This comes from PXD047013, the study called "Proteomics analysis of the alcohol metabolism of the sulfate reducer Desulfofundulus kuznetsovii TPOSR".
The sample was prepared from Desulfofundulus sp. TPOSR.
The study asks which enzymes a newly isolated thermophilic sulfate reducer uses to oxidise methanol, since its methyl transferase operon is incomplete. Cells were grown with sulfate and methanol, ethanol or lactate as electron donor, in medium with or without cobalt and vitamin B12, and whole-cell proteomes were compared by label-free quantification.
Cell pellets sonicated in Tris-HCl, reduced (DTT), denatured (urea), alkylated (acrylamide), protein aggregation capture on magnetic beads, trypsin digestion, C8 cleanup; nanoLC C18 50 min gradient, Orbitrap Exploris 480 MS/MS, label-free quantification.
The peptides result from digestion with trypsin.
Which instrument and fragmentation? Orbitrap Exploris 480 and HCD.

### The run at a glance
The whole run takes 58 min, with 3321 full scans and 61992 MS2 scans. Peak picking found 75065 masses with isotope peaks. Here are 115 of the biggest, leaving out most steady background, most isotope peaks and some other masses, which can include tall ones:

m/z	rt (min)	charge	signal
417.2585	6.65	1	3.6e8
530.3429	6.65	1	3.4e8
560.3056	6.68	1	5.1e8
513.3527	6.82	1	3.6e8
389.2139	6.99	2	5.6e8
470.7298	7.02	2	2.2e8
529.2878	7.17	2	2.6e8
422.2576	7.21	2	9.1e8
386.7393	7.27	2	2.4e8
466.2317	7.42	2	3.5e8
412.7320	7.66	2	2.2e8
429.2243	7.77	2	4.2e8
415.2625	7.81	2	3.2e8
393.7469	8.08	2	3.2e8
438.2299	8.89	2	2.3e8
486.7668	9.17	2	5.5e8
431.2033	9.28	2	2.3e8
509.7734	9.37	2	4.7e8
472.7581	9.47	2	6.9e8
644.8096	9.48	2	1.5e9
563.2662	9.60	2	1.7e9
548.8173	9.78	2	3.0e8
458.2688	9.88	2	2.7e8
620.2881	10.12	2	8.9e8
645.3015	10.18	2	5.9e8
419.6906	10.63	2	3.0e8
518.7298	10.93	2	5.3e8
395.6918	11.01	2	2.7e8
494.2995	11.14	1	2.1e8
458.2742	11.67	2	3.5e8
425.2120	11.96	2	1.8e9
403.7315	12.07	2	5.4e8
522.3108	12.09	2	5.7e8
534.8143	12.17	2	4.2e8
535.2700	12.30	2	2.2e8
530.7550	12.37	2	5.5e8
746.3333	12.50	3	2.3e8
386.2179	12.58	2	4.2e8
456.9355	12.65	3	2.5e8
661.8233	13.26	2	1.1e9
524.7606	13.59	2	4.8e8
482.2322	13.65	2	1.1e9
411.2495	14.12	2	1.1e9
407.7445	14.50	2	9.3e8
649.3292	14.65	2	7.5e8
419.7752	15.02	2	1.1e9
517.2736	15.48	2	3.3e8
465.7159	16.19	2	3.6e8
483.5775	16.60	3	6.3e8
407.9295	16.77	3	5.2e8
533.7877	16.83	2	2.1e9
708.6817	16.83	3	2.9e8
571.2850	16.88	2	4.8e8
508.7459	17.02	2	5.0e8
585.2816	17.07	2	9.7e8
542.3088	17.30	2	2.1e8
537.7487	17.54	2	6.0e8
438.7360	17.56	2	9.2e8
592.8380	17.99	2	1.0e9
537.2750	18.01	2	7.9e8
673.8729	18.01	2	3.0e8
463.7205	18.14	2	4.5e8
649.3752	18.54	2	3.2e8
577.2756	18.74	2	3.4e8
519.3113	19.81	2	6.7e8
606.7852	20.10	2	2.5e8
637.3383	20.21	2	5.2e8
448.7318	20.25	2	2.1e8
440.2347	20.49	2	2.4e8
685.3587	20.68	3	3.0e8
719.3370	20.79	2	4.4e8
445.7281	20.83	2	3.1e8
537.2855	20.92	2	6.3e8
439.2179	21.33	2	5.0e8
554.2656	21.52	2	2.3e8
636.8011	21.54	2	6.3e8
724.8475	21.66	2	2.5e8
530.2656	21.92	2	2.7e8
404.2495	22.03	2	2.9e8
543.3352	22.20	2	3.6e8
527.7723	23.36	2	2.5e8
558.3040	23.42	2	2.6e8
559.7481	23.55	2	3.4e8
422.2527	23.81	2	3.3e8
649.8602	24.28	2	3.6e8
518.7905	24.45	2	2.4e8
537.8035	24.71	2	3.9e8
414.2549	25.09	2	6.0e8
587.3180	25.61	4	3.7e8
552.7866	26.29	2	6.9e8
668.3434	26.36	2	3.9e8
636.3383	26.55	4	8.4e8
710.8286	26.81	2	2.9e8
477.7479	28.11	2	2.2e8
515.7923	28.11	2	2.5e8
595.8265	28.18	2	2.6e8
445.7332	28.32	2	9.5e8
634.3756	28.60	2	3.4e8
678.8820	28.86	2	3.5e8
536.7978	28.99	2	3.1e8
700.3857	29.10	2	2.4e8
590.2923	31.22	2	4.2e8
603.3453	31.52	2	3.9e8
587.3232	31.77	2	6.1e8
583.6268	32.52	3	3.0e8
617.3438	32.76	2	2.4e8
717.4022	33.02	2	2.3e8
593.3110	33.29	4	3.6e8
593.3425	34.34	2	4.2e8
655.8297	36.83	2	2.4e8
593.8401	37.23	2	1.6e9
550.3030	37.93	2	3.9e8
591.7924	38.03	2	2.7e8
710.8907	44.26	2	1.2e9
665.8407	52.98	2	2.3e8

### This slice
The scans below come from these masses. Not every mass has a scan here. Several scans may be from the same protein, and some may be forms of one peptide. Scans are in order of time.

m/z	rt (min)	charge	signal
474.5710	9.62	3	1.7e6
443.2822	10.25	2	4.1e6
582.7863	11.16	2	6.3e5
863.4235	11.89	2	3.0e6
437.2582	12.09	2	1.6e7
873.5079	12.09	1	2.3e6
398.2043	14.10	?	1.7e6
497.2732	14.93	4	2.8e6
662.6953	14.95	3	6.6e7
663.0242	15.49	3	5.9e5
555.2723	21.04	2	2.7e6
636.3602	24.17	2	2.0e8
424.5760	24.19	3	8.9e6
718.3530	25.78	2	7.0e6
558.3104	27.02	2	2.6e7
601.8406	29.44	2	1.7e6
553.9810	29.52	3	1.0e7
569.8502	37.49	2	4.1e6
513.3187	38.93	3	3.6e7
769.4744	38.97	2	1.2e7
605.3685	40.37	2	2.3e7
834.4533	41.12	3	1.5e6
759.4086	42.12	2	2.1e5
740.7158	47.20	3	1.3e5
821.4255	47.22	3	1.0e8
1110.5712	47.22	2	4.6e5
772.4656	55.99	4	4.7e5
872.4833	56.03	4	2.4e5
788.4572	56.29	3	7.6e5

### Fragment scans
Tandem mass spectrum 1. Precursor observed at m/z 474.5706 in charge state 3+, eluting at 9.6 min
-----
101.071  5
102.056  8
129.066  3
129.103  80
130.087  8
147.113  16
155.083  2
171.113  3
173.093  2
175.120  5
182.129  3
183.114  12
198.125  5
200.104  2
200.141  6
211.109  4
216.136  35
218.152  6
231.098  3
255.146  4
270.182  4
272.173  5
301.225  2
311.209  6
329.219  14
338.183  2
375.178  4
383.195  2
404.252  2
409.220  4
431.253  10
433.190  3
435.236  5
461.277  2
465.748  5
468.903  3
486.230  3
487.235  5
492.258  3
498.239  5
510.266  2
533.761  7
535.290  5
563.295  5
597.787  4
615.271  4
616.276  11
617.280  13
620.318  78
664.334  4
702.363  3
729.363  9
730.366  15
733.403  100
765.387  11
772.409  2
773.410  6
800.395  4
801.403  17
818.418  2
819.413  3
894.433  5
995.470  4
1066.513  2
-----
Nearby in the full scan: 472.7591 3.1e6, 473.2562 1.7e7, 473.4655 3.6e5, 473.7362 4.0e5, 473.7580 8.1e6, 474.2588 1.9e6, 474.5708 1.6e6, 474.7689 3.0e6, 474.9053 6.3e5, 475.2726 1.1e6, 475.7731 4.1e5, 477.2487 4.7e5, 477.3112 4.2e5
Top candidate: QVGAATETEMKEK
Conf.: 0.99
Other possibilities: none
Protein: Chaperonin GroEL (groEL, A0A1M6E6S5, Desulfofundulus thermosubterraneus)
Peak assignments:
101.071  a1
102.056  imm E
129.103  y1-H2O
130.087  y1-NH3
147.113  y1
200.141  a2
211.109  b2-NH3
338.183  b4-H2O
383.195  y6(2+)
404.252  y3
409.220  b5-H2O
468.903  prec-NH3(3+)
498.239  y8(2+)
510.266  b6-H2O
533.761  y9(2+)
535.290  y4
597.787  y11(2+)
664.334  y5
765.387  y6
894.433  y7
995.470  y8
1066.513  y9

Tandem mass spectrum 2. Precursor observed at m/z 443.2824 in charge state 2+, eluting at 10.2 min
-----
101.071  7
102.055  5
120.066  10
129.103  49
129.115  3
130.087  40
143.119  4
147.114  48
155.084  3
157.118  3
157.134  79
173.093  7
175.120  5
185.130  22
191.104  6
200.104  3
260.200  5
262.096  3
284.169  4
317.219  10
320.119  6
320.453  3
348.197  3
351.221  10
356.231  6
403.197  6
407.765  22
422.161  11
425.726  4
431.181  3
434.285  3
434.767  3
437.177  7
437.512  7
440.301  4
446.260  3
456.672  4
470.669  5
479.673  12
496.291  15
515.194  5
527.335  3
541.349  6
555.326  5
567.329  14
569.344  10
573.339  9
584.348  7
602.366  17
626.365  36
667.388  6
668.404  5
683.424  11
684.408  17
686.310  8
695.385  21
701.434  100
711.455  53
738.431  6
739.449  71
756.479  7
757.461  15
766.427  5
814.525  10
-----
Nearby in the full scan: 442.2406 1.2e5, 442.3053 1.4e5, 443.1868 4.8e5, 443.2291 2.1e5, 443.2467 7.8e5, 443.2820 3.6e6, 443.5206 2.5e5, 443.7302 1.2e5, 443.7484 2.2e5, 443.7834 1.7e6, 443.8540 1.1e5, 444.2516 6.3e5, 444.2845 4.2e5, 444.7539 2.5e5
Top candidate: AIVREGLK
Conf.: 0.99
Other possibilities: none
Protein: Chaperonin GroEL (groEL, A0A1M6E6S5, Desulfofundulus thermosubterraneus)
Peak assignments:
102.055  imm E
129.103  y1-H2O
129.115  imm R
130.087  y1-NH3
147.114  y1
157.134  a2
185.130  b2
260.200  y2
317.219  y3
351.221  y6(2+)
407.765  y7(2+)
434.767  prec-NH3(2+)
440.301  b4
446.260  y4
541.349  a5
569.344  b5
584.348  y5-H2O
602.366  y5
626.365  b6
683.424  y6-H2O
684.408  y6-NH3
701.434  y6
711.455  a7
739.449  b7
814.525  y7

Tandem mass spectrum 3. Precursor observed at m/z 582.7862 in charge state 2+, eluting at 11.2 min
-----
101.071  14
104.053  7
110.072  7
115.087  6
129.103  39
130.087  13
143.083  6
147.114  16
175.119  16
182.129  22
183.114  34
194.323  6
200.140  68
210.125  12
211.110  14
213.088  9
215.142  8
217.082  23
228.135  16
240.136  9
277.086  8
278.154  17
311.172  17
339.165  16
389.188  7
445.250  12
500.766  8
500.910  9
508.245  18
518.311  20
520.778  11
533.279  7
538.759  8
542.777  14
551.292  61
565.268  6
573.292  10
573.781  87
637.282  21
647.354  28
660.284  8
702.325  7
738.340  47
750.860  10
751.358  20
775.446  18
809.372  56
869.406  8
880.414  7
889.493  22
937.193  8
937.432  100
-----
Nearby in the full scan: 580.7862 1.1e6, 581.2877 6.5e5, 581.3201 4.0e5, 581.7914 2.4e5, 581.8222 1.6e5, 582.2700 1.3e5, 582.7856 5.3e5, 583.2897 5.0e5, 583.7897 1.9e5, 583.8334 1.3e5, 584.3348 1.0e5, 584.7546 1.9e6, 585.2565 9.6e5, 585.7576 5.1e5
Compared with scan 1, this peptide measures about 257.13 Da lighter. Recurring here: scan 1's y1. Shifted by that mass: scan 1's y4 to 278.154 (y2 here), y6 to 508.245 (y4 here), y8 to 738.340 (y6 here), y9 to 809.372 (y7 here).
Top candidate: QVGAATETEMK
Conf.: 0.99
Other possibilities: none
Protein: Chaperonin GroEL (groEL, A0A1M6E6S5, Desulfofundulus thermosubterraneus)
Peak assignments:
101.071  a1
104.053  imm M
115.087  internal AA-CO
129.103  y1-H2O
130.087  y1-NH3
143.083  internal AA
147.114  y1
200.140  a2
210.125  b2-H2O
211.110  b2-NH3
228.135  b2
278.154  y2
339.165  b4-NH3
389.188  y3-H2O
508.245  y4
573.781  prec-H2O(2+)
637.282  y5
738.340  y6
809.372  y7
869.406  b9-H2O
880.414  y8
937.432  y9

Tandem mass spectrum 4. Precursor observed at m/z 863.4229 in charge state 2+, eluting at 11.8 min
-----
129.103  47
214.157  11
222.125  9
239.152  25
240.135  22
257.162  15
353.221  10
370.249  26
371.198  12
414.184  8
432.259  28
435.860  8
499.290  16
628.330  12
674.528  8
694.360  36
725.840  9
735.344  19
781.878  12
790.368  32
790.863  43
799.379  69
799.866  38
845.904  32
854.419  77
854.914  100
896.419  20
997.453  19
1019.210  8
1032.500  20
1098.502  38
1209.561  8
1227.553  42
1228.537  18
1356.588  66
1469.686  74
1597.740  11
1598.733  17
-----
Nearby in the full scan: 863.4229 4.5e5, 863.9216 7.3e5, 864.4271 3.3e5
Top candidate: KQIEETTSDFDREK
Conf.: 0.99
Other possibilities: none
Protein: Chaperonin GroEL (groEL, A0A1M6E6S5, Desulfofundulus thermosubterraneus)
Peak assignments:
129.103  y1-H2O
239.152  b2-H2O
240.135  b2-NH3
257.162  b2
353.221  b3-NH3
370.249  b3
432.259  y3
499.290  b4
628.330  b5
694.360  y5
725.840  b12(2+)
735.344  y12(2+)
790.368  b13(2+)
790.863  y13-NH3(2+)
799.379  y13(2+)
854.419  prec-H2O(2+)
854.914  prec-NH3(2+)
896.419  y7
997.453  y8
1032.500  b9
1098.502  y9
1209.561  y10-H2O
1227.553  y10
1356.588  y11
1469.686  y12
1597.740  y13
1598.733  y13+i

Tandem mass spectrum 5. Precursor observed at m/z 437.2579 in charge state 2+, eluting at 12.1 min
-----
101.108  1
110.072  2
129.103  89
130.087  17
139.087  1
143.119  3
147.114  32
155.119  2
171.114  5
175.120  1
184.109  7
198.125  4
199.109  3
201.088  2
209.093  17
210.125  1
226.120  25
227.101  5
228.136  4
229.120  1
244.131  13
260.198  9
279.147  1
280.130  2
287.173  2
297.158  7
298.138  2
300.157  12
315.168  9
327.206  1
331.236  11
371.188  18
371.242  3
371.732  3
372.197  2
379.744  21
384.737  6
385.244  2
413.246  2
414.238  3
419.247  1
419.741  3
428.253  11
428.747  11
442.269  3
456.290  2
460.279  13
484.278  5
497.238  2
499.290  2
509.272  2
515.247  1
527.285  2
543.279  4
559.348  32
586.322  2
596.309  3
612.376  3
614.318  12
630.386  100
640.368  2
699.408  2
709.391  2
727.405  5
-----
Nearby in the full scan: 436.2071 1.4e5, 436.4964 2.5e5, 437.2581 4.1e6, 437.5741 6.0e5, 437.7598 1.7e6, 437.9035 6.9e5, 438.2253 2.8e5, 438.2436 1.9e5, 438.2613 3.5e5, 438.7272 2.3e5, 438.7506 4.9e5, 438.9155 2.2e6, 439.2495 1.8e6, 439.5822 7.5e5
Top candidate: DKAVEAIK
Conf.: 0.99
Other possibilities: none
Protein: Chaperonin GroEL (groEL, A0A1M6E6S5, Desulfofundulus thermosubterraneus)
Peak assignments:
101.108  imm K
129.103  y1-H2O
130.087  y1-NH3
143.119  internal AV-CO
147.114  y1
171.114  internal AV
199.109  b4-NH3(2+)
201.088  internal EA
226.120  b2-H2O
227.101  b2-NH3
229.120  internal VE
244.131  b2
260.198  y2
287.173  a3
297.158  b3-H2O
298.138  b3-NH3
300.157  internal AVE
315.168  b3
331.236  y3
379.744  y7(2+)
414.238  b4
428.253  prec-H2O(2+)
428.747  prec-NH3(2+)
442.269  y4-H2O
460.279  y4
543.279  b5
559.348  y5
586.322  a6
596.309  b6-H2O
612.376  y6-H2O
614.318  b6
630.386  y6
699.408  a7
709.391  b7-H2O
727.405  b7

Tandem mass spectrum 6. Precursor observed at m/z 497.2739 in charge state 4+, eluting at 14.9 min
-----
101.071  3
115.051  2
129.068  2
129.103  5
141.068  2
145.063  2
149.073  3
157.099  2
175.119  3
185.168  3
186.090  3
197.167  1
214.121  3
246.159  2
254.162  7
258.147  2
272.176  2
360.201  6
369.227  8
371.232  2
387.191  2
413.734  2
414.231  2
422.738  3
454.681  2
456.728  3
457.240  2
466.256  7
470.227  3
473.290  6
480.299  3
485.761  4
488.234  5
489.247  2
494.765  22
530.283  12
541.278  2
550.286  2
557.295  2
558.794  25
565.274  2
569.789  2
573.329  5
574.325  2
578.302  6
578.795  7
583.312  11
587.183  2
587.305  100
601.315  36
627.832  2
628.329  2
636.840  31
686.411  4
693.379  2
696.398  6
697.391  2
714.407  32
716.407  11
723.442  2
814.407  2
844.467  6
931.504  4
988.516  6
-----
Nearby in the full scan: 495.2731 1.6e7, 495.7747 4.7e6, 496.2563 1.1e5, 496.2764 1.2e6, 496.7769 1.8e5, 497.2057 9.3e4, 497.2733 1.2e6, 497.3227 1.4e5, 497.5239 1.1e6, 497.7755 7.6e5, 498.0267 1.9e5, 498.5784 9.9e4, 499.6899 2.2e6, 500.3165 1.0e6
Top candidate: KEETIIVGGAGSQDKINAR
Conf.: 0.99
Other possibilities: none
Protein: Chaperonin GroEL (groEL, A0A1M6E6S5, Desulfofundulus thermosubterraneus)
Peak assignments:
101.071  imm Q
115.051  internal GG
129.068  internal GA
129.103  internal VG-CO
145.063  internal GS
157.099  internal VG
175.119  y1
186.090  internal NA
214.121  internal VGG
246.159  y2
258.147  b2
360.201  y3
387.191  b3
413.734  y7-H2O(2+)
422.738  y7(2+)
466.256  y8(2+)
470.227  b4-H2O
473.290  y4
485.761  y9-H2O(2+)
488.234  b4
494.765  y9(2+)
530.283  y10(2+)
550.286  y11-NH3(2+)
558.794  y11(2+)
573.329  a5
578.302  y12-H2O(2+)
578.795  y12-NH3(2+)
583.312  b5-H2O
587.305  y12(2+)
601.315  b5
627.832  y13-H2O(2+)
628.329  y13-NH3(2+)
636.840  y13(2+)
686.411  a6
693.379  y14(2+)
696.398  b6-H2O
714.407  b6
716.407  y6
844.467  y7
931.504  y8
988.516  y9

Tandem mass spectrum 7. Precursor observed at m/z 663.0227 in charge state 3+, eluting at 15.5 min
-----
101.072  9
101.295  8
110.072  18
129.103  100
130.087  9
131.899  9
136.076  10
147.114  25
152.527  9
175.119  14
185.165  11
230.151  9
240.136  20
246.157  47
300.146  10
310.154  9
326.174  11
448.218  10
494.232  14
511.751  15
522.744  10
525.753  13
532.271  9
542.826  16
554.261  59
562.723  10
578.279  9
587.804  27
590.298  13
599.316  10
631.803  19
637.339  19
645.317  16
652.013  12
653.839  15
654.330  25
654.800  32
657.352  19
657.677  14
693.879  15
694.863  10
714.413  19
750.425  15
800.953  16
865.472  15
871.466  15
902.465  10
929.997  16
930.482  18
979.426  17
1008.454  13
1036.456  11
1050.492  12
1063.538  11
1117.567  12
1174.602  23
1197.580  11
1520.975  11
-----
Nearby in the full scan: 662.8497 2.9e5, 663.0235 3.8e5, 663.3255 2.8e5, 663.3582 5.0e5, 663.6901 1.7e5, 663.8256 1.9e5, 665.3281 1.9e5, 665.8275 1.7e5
Against scan 6, the neutral mass is about 0.98 Da heavier. Recurring here: scan 6's b6, y1 and y2. Moved by the same mass, divided by the ion's charge: scan 6's y12(2+) to 587.804, y13(2+) to 637.339, y14(2+) to 693.879.
Top candidate: KEETIIVGGAGSQDKIN[Deamidated]AR
Conf.: 0.98
Other possibilities: none
Protein: Chaperonin GroEL (groEL, A0A1M6E6S5, Desulfofundulus thermosubterraneus)
Peak assignments:
101.072  imm Q
175.119  y1
230.151  a2
240.136  b2-H2O
246.157  y2
587.804  y12(2+)
637.339  y13(2+)
657.352  prec-NH3(3+)
693.879  y14(2+)
714.413  b6
750.425  y15(2+)
800.953  y16(2+)
865.472  y17(2+)
871.466  b17(2+)
929.997  y18(2+)
1117.567  y11
1174.602  y12

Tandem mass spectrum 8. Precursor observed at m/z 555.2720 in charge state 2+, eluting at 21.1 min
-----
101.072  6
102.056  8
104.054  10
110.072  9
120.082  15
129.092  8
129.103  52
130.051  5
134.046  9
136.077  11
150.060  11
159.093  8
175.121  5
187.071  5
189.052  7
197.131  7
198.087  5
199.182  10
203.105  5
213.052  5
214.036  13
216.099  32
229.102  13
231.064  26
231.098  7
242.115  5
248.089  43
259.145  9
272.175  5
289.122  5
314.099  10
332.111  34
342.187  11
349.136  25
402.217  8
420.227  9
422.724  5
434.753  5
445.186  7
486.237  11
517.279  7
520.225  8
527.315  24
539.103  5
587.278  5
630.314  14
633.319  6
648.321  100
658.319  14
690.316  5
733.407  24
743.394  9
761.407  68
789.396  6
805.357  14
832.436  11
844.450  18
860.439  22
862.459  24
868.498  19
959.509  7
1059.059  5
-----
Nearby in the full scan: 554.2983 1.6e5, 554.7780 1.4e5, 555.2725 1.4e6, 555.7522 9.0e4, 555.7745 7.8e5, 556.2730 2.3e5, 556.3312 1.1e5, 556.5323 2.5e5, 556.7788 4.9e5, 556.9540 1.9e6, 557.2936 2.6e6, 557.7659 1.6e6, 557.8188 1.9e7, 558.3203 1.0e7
Top candidate: KFGSPMITND
Conf.: 0.99
Other possibilities: none
Protein: Chaperonin GroEL (groEL, A0A1M6E6S5, Desulfofundulus thermosubterraneus)
Peak assignments:
104.054  imm M
120.082  imm F
134.046  y1
198.087  internal TN-H2O
216.099  internal TN
229.102  internal PM
231.064  y2-NH3
242.115  internal GSP
248.089  y2
259.145  b5(2+)
332.111  y3-NH3
342.187  internal PMI
349.136  y3
402.217  b4-H2O
420.227  b4
422.724  b8-H2O(2+)
517.279  b5
630.314  b6-H2O
648.321  b6
690.316  y6
733.407  a7
743.394  b7-H2O
761.407  b7
844.450  b8-H2O
862.459  b8

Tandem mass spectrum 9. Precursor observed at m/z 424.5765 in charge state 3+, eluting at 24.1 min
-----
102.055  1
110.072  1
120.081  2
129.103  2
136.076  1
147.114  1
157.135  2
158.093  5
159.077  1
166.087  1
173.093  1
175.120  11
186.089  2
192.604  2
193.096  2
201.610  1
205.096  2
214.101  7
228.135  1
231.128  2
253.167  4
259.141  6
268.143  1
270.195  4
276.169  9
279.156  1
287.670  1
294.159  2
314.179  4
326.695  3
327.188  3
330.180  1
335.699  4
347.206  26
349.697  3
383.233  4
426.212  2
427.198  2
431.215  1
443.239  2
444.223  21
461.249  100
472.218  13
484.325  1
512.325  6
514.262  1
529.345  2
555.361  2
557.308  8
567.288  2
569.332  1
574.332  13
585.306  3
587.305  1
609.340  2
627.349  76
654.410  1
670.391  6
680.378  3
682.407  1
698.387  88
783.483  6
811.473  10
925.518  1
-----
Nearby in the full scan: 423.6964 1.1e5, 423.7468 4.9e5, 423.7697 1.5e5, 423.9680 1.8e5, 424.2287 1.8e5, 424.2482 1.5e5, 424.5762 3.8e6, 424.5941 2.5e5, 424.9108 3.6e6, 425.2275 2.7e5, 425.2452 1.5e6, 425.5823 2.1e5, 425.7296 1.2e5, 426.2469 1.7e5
Top candidate: LRIEDALNATR
Conf.: 0.99
Other possibilities: none
Protein: Chaperonin GroEL (groEL, A0A1M6E6S5, Desulfofundulus thermosubterraneus)
Peak assignments:
102.055  imm E
158.093  y1-NH3
173.093  internal AT
175.120  y1
186.089  internal NA
228.135  internal LN
231.128  y4(2+)
253.167  b2-NH3
259.141  y2-NH3
270.195  b2
276.169  y2
279.156  y5-NH3(2+)
287.670  y5(2+)
314.179  b5(2+)
330.180  y3-NH3
347.206  y3
349.697  b6(2+)
443.239  y4-H2O
444.223  y4-NH3
461.249  y4
484.325  a4
512.325  b4
514.262  internal RIED
557.308  y5-NH3
574.332  y5
609.340  b5-H2O
627.349  b5
670.391  a6
680.378  b6-H2O
698.387  b6
811.473  b7
925.518  b8

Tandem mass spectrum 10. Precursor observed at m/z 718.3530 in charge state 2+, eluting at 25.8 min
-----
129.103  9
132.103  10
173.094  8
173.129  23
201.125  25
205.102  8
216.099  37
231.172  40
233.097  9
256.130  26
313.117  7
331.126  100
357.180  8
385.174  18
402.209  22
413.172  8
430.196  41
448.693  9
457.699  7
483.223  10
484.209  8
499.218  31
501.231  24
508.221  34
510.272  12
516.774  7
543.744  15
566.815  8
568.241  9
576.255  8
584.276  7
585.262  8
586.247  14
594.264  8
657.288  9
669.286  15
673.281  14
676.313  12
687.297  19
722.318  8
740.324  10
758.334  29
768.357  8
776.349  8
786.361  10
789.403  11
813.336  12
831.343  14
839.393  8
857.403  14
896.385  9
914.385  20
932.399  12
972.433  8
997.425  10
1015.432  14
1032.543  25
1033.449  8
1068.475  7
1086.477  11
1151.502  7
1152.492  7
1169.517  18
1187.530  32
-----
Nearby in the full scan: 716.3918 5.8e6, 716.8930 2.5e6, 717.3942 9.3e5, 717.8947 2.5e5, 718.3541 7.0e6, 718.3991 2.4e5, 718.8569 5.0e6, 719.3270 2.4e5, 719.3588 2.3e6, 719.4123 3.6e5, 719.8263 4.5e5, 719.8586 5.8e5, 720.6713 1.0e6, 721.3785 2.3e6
Top candidate: TNDVAGDGTTTATVL
Conf.: 0.99
Other possibilities: none
Protein: Chaperonin GroEL (groEL, A0A1M6E6S5, Desulfofundulus thermosubterraneus)
Peak assignments:
132.103  y1
173.094  internal TA
173.129  internal TV-CO
201.125  internal TV
216.099  b2
231.172  y2
313.117  b3-H2O
331.126  b3
413.172  b4-NH3
430.196  b4
483.223  b5-H2O
484.209  b5-NH3
501.231  b5
673.281  b7
813.336  b9-H2O
914.385  b10-H2O
932.399  b10
1015.432  b11-H2O
1033.449  b11
1086.477  b12-H2O
1187.530  b13-H2O

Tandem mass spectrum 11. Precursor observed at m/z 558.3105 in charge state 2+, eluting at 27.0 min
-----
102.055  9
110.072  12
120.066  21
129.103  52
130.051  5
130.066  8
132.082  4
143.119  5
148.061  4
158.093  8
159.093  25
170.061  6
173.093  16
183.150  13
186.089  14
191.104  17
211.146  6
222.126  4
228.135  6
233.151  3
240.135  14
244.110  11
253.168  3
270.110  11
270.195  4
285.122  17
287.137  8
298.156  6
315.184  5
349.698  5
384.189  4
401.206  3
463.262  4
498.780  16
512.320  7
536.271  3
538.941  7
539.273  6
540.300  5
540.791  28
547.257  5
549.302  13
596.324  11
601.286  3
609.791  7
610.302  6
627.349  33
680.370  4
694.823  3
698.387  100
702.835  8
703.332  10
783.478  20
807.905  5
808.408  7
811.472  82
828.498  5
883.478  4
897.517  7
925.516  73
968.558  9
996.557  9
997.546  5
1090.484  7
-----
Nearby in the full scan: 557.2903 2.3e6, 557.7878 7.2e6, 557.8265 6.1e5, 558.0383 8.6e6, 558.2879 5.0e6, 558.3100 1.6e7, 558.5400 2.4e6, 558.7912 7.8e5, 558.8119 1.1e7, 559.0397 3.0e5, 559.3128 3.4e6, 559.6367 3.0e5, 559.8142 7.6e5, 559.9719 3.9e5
Against scan 9, this peptide measures about 156.10 Da lighter. The peaks in common include scan 9's b2, b4, b5, b6, b6(2+), b7 and b8. Shifted by that mass: that scan's y2 to 120.066 (y1 here), y3 to 191.104 (y2 here).
Top candidate: LRIEDALNAT
Conf.: 0.99
Other possibilities: none
Protein: Chaperonin GroEL (groEL, A0A1M6E6S5, Desulfofundulus thermosubterraneus)
Peak assignments:
102.055  y1-H2O
120.066  y1
158.093  internal NA-CO
173.093  y2-H2O
186.089  internal NA
191.104  y2
228.135  internal LN
253.168  b2-NH3
270.195  b2
287.137  y3-H2O
349.698  b6(2+)
401.206  y4-NH3
463.262  b8(2+)
498.780  b9(2+)
512.320  b4
549.302  prec-H2O(2+)
627.349  b5
698.387  b6
783.478  a7
811.472  b7
897.517  a8
925.516  b8
968.558  a9
996.557  b9

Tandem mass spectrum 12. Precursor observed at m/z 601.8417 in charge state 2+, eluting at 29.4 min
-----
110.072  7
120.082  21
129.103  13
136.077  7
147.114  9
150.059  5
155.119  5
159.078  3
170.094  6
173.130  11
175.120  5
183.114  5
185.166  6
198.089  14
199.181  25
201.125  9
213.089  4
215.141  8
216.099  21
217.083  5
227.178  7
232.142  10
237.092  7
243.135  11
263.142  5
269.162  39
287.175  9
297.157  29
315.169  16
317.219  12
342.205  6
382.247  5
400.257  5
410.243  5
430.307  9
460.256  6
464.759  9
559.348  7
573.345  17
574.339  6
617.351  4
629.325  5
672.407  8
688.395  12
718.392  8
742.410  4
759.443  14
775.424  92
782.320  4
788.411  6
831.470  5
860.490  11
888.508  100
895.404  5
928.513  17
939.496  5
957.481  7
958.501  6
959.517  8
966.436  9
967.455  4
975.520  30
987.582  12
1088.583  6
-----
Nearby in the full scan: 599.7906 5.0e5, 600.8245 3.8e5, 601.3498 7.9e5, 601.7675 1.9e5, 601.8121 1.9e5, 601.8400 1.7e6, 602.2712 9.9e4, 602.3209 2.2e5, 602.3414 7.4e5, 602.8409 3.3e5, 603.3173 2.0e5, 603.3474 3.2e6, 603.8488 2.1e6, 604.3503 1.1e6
Top candidate: GGTVISEELGLK
Conf.: 0.99
Other possibilities: none
Protein: Chaperonin GroEL (groEL, A0A1M6E6S5, Desulfofundulus thermosubterraneus)
Peak assignments:
129.103  y1-H2O
147.114  y1
159.078  internal GT
173.130  internal TV-CO
183.114  internal TV-H2O
198.089  b3-H2O
201.125  internal TV
215.141  internal EL-CO
216.099  b3
217.083  internal SE
243.135  internal EL
287.175  a4
297.157  b4-H2O
315.169  b4
317.219  y3
410.243  b5-H2O
430.307  y4
559.348  y5
688.395  y6
775.424  y7
888.508  y8
987.582  y9

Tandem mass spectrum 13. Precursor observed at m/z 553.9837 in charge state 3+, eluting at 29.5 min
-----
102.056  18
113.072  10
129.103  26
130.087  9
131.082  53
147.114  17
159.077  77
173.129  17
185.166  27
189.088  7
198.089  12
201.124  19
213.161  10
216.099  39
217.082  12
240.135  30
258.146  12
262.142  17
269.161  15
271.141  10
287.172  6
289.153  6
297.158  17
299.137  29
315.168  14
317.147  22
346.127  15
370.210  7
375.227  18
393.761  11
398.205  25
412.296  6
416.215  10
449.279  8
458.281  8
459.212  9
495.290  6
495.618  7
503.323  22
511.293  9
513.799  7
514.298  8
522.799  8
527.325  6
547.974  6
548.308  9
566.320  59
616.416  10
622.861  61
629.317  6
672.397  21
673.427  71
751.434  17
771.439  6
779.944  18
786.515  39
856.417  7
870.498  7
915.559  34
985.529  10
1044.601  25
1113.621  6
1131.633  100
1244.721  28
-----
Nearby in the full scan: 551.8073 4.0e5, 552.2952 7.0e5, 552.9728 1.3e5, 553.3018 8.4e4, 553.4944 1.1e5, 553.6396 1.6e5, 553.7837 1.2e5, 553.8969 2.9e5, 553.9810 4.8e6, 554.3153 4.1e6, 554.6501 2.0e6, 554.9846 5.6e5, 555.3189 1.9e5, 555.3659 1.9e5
Top candidate: TGGTVISEELGLKLDK
Conf.: 0.90
Other possibilities: none
Protein: Chaperonin GroEL (groEL, A0A1M6E6S5, Desulfofundulus thermosubterraneus)
Peak assignments:
102.056  imm E
129.103  y1-H2O
130.087  y1-NH3
131.082  a2
147.114  y1
159.077  b2
173.129  internal TV-CO
185.166  internal VI-CO
189.088  internal SE-CO
198.089  b3-H2O
201.124  internal TV
213.161  internal VI
216.099  b3
217.082  internal SE
240.135  internal GTV-H2O
258.146  internal GTV
262.142  y2
289.153  a4
299.137  b4-H2O
315.168  internal GGTV
317.147  b4
346.127  internal SEE
375.227  y3
393.761  y7(2+)
398.205  b5-H2O
412.296  internal LGLK
416.215  b5
449.279  y8-H2O(2+)
458.281  y8(2+)
459.212  internal ISEE
503.323  y4
511.293  b6-H2O
513.799  y9-H2O(2+)
514.298  y9-H2O(2+)+i
522.799  y9(2+)
547.974  prec-H2O(3+)
548.308  prec-NH3(3+)
566.320  y10(2+)
622.861  y11(2+)
672.397  y12(2+)
673.427  y6
751.434  y14(2+)
771.439  y15-NH3(2+)
779.944  y15(2+)
786.515  y7
856.417  b9-H2O
915.559  y8
1044.601  y9
1113.621  y10-H2O
1131.633  y10
1244.721  y11

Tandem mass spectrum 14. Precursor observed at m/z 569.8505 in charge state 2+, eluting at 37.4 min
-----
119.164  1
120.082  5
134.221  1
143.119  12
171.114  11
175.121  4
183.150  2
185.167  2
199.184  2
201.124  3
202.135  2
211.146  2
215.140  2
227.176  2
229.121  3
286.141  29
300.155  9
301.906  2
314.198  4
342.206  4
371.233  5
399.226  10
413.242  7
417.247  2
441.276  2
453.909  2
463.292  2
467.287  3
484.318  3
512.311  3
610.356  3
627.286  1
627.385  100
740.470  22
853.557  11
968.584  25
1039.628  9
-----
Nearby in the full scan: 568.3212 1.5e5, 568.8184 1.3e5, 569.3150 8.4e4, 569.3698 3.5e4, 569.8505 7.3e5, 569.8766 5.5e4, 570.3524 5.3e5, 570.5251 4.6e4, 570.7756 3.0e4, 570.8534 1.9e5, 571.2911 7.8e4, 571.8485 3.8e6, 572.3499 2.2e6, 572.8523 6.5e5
Top candidate: VADLLPILER
Conf.: 0.99
Other possibilities: none
Protein: Chaperonin GroEL (groEL, A0A1M6E6S5, Desulfofundulus thermosubterraneus)
Peak assignments:
143.119  a2
171.114  b2
175.121  y1
183.150  internal LP-CO
199.184  internal LL-CO
201.124  internal DL-CO
211.146  internal LP
227.176  internal LL
229.121  internal DL
286.141  b3
300.155  internal ADL
314.198  y5(2+)
342.206  internal DLL
371.233  a4
399.226  b4
413.242  internal ADLL
417.247  y3
484.318  a5
512.311  b5
610.356  y5-NH3
627.385  y5
740.470  y6
853.557  y7
968.584  y8
1039.628  y9

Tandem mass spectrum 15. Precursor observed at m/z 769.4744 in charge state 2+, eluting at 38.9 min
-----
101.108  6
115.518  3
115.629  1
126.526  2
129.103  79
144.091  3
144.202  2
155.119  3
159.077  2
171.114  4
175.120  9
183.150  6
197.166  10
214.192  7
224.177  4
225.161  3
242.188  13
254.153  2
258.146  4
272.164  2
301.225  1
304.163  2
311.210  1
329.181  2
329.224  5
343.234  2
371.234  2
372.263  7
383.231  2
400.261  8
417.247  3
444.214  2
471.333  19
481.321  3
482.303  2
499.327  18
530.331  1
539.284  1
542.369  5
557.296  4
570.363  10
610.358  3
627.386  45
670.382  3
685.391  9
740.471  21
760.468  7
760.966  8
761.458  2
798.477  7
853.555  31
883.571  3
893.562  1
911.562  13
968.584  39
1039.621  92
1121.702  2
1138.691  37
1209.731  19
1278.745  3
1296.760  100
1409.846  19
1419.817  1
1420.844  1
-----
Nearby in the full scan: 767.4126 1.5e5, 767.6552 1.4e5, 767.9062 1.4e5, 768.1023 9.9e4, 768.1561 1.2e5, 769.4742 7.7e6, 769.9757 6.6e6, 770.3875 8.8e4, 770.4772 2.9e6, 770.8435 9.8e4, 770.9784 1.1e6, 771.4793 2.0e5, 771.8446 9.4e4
Relative to scan 14, the neutral mass is about 399.25 Da heavier. The peaks in common include scan 14's y1, y3, y5, y6, y7, y8 and y9. Moved by the same mass: that scan's b2 to 570.363 (b6 here), b3 to 685.391 (b7 here), b4 to 798.477 (b8 here), b5 to 911.562 (b9 here).
Top candidate: KISAVADLLPILER
Conf.: 0.99
Other possibilities: none
Protein: Chaperonin GroEL (groEL, A0A1M6E6S5, Desulfofundulus thermosubterraneus)
Peak assignments:
101.108  a1
159.077  internal SA
171.114  internal AV
175.120  y1
214.192  a2
224.177  b2-H2O
225.161  b2-NH3
242.188  b2
254.153  internal ISA-H2O
258.146  internal SAV
272.164  internal ISA
301.225  a3
304.163  y2
311.210  b3-H2O
329.224  b3
371.234  internal ISAV
372.263  a4
383.231  b4-NH3
400.261  b4
417.247  y3
471.333  a5
481.321  b5-H2O
482.303  b5-NH3
499.327  b5
530.331  y4
542.369  a6
570.363  b6
610.358  y5-NH3
627.386  y5
685.391  b7
740.471  y6
760.468  prec-H2O(2+)
760.966  prec-NH3(2+)
798.477  b8
853.555  y7
883.571  a9
911.562  b9
968.584  y8
1039.621  y9
1121.702  b11
1138.691  y10
1209.731  y11
1278.745  y12-H2O
1296.760  y12
1409.846  y13

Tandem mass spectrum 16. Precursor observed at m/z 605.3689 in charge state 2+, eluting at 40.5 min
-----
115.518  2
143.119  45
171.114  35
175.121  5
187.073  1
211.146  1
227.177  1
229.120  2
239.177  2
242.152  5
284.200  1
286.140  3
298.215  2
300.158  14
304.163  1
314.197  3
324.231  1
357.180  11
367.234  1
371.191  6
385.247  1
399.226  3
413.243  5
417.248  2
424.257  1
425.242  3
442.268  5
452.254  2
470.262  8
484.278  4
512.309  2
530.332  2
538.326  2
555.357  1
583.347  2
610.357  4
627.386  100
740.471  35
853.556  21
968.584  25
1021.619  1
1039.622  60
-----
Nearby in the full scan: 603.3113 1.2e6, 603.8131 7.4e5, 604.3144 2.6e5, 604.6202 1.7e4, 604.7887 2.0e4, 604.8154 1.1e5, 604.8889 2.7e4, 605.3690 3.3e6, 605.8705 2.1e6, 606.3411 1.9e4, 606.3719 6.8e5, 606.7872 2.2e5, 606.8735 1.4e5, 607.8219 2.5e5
Against scan 14, the neutral mass is about 71.04 Da heavier. Shared peaks include scan 14's y1, y3, y5, y5(2+), y6, y7, y8 and y9. Moved by the same mass: that scan's b2 to 242.152 (b3 here), b3 to 357.180 (b4 here), b4 to 470.262 (b5 here), b5 to 583.347 (b6 here).
Top candidate: AVADLLPILER
Conf.: 0.99
Other possibilities: none
Protein: Chaperonin GroEL (groEL, A0A1M6E6S5, Desulfofundulus thermosubterraneus)
Peak assignments:
143.119  a2
171.114  b2
175.121  y1
187.073  internal AD
211.146  internal LP
227.177  internal LL
229.120  internal DL
242.152  b3
286.140  internal VAD
300.158  internal ADL
304.163  y2
314.197  y5(2+)
324.231  internal LLP
357.180  b4
399.226  internal VADL
413.243  internal ADLL
417.248  y3
442.268  a5
452.254  b5-H2O
470.262  b5
530.332  y4
555.357  a6
583.347  b6
610.357  y5-NH3
627.386  y5
740.471  y6
853.556  y7
968.584  y8
1021.619  y9-H2O
1039.622  y9

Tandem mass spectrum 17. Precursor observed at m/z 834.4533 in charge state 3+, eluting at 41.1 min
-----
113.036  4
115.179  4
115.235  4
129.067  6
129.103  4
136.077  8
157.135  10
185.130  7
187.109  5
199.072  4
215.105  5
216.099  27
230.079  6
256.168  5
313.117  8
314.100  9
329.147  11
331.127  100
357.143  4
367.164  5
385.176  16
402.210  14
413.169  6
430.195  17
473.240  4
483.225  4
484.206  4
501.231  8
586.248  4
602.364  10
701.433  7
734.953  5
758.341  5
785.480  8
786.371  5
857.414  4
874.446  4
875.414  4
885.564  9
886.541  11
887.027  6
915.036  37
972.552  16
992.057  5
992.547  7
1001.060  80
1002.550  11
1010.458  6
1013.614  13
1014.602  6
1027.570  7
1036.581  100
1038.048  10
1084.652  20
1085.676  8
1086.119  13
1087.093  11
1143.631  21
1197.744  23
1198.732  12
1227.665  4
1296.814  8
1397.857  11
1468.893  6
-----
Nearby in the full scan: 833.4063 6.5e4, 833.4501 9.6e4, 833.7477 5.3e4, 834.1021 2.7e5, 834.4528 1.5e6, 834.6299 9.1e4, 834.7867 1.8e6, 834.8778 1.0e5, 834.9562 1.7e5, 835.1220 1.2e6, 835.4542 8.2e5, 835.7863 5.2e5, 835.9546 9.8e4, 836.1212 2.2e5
Relative to scan 10, the neutral mass is about 1065.65 Da heavier. Shared peaks include that scan's b2, b3, b4 and b5. Moved by the same mass: that scan's y1 to 1197.744 (y11 here), y2 to 1296.814 (y12 here).
Top candidate: TNDVAGDGTTTATVLAQAIVREGLK
Conf.: 0.99
Other possibilities: none
Protein: Chaperonin GroEL (groEL, A0A1M6E6S5, Desulfofundulus thermosubterraneus)
Peak assignments:
129.067  internal AG
129.103  y1-H2O
157.135  internal LA-CO
185.130  internal LA
187.109  internal DV-CO
199.072  b2-NH3
215.105  internal DV
216.099  b2
230.079  internal ND
313.117  b3-H2O
314.100  b3-NH3
329.147  internal NDV
331.127  b3
413.169  b4-NH3
430.195  b4
473.240  a5
483.225  b5-H2O
484.206  b5-NH3
501.231  b5
602.364  y5
701.433  y6
734.953  y14(2+)
785.480  y15(2+)
885.564  y8
886.541  y17(2+)
915.036  y18(2+)
972.552  y19(2+)
992.057  y20-H2O(2+)
992.547  y20-NH3(2+)
1001.060  y20(2+)
1013.614  y9
1027.570  y21-H2O(2+)
1036.581  y21(2+)
1084.652  y10
1086.119  y22(2+)
1143.631  y23(2+)
1197.744  y11
1296.814  y12
1397.857  y13
1468.893  y14

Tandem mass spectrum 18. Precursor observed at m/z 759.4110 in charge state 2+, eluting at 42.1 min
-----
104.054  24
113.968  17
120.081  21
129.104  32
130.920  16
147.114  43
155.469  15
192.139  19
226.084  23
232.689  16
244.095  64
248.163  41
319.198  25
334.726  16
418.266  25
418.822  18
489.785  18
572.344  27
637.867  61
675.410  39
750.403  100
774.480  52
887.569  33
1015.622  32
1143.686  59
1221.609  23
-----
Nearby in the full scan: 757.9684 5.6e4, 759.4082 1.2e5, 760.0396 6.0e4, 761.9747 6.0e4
Top candidate: ENMGAQLVKEVATK
Conf.: 0.99
Other possibilities: none
Protein: Chaperonin GroEL (groEL, A0A1M6E6S5, Desulfofundulus thermosubterraneus)
Peak assignments:
104.054  imm M
129.104  y1-H2O
147.114  y1
226.084  b2-H2O
244.095  b2
248.163  y2
319.198  y3
418.266  y4
572.344  y11(2+)
637.867  y12(2+)
675.410  y6
750.403  prec-H2O(2+)
774.480  y7
887.569  y8
1015.622  y9
1143.686  y11

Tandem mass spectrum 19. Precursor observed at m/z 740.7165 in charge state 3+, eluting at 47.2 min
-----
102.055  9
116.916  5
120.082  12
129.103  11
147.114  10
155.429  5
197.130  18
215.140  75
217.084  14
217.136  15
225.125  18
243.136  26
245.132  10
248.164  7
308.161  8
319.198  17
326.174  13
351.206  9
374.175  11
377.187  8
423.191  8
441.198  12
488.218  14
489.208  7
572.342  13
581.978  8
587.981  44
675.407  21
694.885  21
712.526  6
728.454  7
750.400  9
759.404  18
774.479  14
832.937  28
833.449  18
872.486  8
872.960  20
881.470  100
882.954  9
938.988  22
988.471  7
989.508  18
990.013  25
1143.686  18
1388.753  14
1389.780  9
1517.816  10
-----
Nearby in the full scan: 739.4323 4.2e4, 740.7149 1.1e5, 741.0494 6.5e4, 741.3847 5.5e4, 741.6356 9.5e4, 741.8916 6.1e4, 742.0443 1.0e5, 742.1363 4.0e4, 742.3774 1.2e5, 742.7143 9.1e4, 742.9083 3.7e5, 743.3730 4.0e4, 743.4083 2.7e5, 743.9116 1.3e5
Compared with scan 18, this peptide measures about 702.32 Da heavier. The peaks in common include scan 18's y1, y2, y3, y6, y7, y11 and y11(2+).
Top candidate: ELTDPFENMGAQLVKEVATK
Conf.: 0.99
Other possibilities: none
Protein: Chaperonin GroEL (groEL, A0A1M6E6S5, Desulfofundulus thermosubterraneus)
Peak assignments:
102.055  a1
120.082  imm F
129.103  y1-H2O
147.114  y1
215.140  a2
217.084  internal TD
217.136  internal PF-CO
225.125  b2-H2O
243.136  b2
245.132  internal PF
248.164  y2
319.198  y3
326.174  b3-H2O
374.175  internal PFE
441.198  b4-H2O
488.218  internal PFEN
572.342  y11(2+)
675.407  y6
694.885  y13(2+)
750.400  y14-H2O(2+)
759.404  y14(2+)
774.479  y7
832.937  y15(2+)
872.960  y16-NH3(2+)
881.470  y16(2+)
938.988  y17(2+)
989.508  y18(2+)
990.013  y18(2+)+i
1143.686  y11
1388.753  y13
1517.816  y14

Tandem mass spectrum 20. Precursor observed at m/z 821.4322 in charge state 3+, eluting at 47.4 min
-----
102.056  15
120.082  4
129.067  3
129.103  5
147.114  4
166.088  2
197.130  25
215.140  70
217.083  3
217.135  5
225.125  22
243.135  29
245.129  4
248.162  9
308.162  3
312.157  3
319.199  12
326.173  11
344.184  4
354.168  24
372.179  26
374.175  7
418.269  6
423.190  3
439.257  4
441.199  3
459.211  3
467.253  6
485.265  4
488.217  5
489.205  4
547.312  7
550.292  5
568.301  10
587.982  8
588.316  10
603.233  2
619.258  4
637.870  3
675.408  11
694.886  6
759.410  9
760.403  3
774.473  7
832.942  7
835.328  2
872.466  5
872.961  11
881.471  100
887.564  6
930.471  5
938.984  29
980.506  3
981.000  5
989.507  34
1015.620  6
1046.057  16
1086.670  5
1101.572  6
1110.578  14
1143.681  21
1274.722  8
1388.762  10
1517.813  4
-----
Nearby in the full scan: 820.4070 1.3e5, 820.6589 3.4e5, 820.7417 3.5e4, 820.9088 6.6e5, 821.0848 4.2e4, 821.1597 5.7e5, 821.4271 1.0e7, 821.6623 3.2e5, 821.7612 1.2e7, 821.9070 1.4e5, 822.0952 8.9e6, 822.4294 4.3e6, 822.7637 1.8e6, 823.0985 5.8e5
Relative to scan 19, this peptide measures about 242.15 Da heavier. The two peak together, so the shorter may have broken off the longer in the ion source. Shared peaks include scan 19's y13, y13(2+), y14, y14(2+), y15(2+), y16(2+), y17(2+) and y18(2+).
Top candidate: EIELTDPFENMGAQLVKEVATK
Conf.: 0.90
Other possibilities: none
Protein: Chaperonin GroEL (groEL, A0A1M6E6S5, Desulfofundulus thermosubterraneus)
Peak assignments:
102.056  a1
120.082  imm F
129.067  internal GA
129.103  y1-H2O
147.114  y1
215.140  a2
217.083  internal TD
217.135  internal PF-CO
225.125  b2-H2O
243.135  b2
245.129  internal PF
248.162  y2
319.199  y3
344.184  a3
354.168  b3-H2O
372.179  b3
374.175  internal PFE
418.269  y4
459.211  internal ELTD
467.253  b4-H2O
485.265  b4
488.217  internal PFEN
547.312  y5
568.301  b5-H2O
619.258  internal PFENM
637.870  y12(2+)
675.408  y6
694.886  y13(2+)
759.410  y14(2+)
774.473  y7
832.942  y15(2+)
872.466  y16-H2O(2+)
872.961  y16-NH3(2+)
881.471  y16(2+)
887.564  y8
930.471  y17-NH3(2+)
938.984  y17(2+)
980.506  y18-H2O(2+)
981.000  y18-NH3(2+)
989.507  y18(2+)
1015.620  y9
1046.057  y19(2+)
1101.572  y20-H2O(2+)
1110.578  y20(2+)
1143.681  y11
1274.722  y12
1388.762  y13
1517.813  y14

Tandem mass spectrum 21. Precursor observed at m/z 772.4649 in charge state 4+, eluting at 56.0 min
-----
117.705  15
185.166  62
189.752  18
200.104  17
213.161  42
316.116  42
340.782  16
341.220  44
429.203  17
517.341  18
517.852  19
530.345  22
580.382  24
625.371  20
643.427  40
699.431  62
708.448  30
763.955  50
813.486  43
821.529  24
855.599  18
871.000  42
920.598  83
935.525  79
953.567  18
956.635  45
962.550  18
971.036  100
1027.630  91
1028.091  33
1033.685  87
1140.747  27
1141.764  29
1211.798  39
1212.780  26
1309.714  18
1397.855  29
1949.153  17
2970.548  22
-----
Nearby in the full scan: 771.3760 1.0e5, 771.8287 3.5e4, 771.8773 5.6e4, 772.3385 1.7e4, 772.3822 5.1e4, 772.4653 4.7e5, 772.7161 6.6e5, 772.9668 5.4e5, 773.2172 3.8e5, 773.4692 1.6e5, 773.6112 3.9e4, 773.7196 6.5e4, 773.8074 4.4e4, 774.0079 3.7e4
Top candidate: IVQAGKPLLIIAEDVEGEALATLVLNKLR
Conf.: 0.99
Other possibilities: none
Protein: Chaperonin GroEL (groEL, A0A1M6E6S5, Desulfofundulus thermosubterraneus)
Peak assignments:
185.166  a2
200.104  internal QA
213.161  b2
316.116  internal AED
341.220  b3
429.203  internal IAED
517.341  b10(2+)
530.345  y4
643.427  y5
699.431  y13(2+)
763.955  y14(2+)
813.486  y15(2+)
871.000  y16(2+)
920.598  b9
935.525  y17(2+)
956.635  y8
971.036  y18(2+)
1033.685  b10
1140.747  y10
1211.798  y11
1397.855  y13

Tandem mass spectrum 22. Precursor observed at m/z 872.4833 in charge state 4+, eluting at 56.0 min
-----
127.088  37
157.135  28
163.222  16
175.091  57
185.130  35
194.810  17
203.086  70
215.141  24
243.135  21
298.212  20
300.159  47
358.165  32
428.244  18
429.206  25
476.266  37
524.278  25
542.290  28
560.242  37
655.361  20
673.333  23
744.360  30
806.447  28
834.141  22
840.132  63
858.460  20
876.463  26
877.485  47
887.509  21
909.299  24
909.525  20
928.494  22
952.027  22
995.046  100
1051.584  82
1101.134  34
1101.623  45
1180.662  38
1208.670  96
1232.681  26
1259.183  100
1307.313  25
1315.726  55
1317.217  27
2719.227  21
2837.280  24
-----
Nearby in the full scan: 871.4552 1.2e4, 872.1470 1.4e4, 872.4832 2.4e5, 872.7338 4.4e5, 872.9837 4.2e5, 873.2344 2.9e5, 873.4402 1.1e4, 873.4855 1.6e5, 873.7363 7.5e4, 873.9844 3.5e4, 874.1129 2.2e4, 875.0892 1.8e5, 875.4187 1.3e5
Top candidate: AMLEDIAILTGGTVISEELGLKLDKATIDMLGR
Conf.: 0.90
Other possibilities: none
Protein: Chaperonin GroEL (groEL, A0A1M6E6S5, Desulfofundulus thermosubterraneus)
Peak assignments:
157.135  internal IA-CO
175.091  a2
185.130  internal IA
203.086  b2
215.141  internal LT
243.135  internal LE
298.212  internal IAI
300.159  internal DIA
358.165  internal LED
476.266  y4
560.242  b5
673.333  b6
744.360  b7
858.460  y8-H2O
876.463  y8
877.485  y25(3+)
928.494  b27(3+)
995.046  y18(2+)
1051.584  y19(2+)
1101.134  y20(2+)
1208.670  y23(2+)
1232.681  y11
1259.183  y24(2+)
1315.726  y25(2+)

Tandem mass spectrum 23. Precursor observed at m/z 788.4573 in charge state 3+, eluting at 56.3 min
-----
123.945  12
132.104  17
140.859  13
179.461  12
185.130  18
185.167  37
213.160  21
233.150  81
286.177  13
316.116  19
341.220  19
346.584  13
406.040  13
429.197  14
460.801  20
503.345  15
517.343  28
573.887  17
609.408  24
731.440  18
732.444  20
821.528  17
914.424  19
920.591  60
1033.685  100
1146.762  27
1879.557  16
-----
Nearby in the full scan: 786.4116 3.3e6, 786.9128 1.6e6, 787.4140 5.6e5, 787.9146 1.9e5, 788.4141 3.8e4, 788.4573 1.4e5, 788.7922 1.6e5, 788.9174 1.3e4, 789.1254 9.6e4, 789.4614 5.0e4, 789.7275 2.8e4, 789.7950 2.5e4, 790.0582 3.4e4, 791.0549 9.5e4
Compared with scan 21, the neutral mass is about 723.48 Da lighter. The peaks in common include that scan's b2, b3, b9, b10 and b10(2+). Moved by the same mass: scan 21's y8 to 233.150 (y2 here).
Top candidate: IVQAGKPLLIIAEDVEGEALATL
Conf.: 0.90
Other possibilities: none
Protein: Chaperonin GroEL (groEL, A0A1M6E6S5, Desulfofundulus thermosubterraneus)
Peak assignments:
132.104  y1
185.130  internal IA
185.167  a2
213.160  b2
233.150  y2
286.177  y3-H2O
316.116  internal AED
341.220  b3
429.197  internal IAED
460.801  b9(2+)
517.343  b10(2+)
573.887  b11(2+)
609.408  b12(2+)
731.440  b14(2+)
920.591  b9
1033.685  b10
1146.762  b11

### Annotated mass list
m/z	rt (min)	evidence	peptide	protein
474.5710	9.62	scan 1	QVGAATETEMKEK	groEL
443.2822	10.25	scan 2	AIVREGLK	groEL
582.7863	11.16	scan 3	QVGAATETEMK	groEL
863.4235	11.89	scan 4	KQIEETTSDFDREK	groEL
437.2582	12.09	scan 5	DKAVEAIK	groEL
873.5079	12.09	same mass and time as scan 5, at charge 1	DKAVEAIK	groEL
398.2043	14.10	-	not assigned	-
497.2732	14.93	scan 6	KEETIIVGGAGSQDKINAR	groEL
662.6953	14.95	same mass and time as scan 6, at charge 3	KEETIIVGGAGSQDKINAR	groEL
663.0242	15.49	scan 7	KEETIIVGGAGSQDKIN[Deamidated]AR	groEL
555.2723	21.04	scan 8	KFGSPMITND	groEL
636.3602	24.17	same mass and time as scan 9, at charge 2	LRIEDALNATR	groEL
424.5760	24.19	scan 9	LRIEDALNATR	groEL
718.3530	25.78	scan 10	TNDVAGDGTTTATVL	groEL
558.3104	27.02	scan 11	LRIEDALNAT	groEL
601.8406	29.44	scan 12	GGTVISEELGLK	groEL
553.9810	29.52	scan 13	TGGTVISEELGLKLDK	groEL
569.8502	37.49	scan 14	VADLLPILER	groEL
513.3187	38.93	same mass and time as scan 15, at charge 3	KISAVADLLPILER	groEL
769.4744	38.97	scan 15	KISAVADLLPILER	groEL
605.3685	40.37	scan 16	AVADLLPILER	groEL
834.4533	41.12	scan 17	TNDVAGDGTTTATVLAQAIVREGLK	groEL
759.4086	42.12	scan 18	ENMGAQLVKEVATK	groEL
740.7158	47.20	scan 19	ELTDPFENMGAQLVKEVATK	groEL
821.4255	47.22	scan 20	EIELTDPFENMGAQLVKEVATK	groEL
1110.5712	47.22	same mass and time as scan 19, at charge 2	ELTDPFENMGAQLVKEVATK	groEL
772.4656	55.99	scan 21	IVQAGKPLLIIAEDVEGEALATLVLNKLR	groEL
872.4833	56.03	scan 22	AMLEDIAILTGGTVISEELGLKLDKATIDMLGR	groEL
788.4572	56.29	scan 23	IVQAGKPLLIIAEDVEGEALATL	groEL

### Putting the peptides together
- Scans 1, 2, 3, 4, 5, 6, 7, 8, 9, 10, 11, 12, 13, 14, 15, 16, 17, 18, 19, 20, 21, 22 and 23: 22 peptides of Chaperonin GroEL (groEL, A0A1M6E6S5, Desulfofundulus thermosubterraneus). These scans cover residues 43-52, 59-105, 125-132, 225-267, 286-318, 326-344, 350-363, 379-391 and 393-403 of its 539 residues.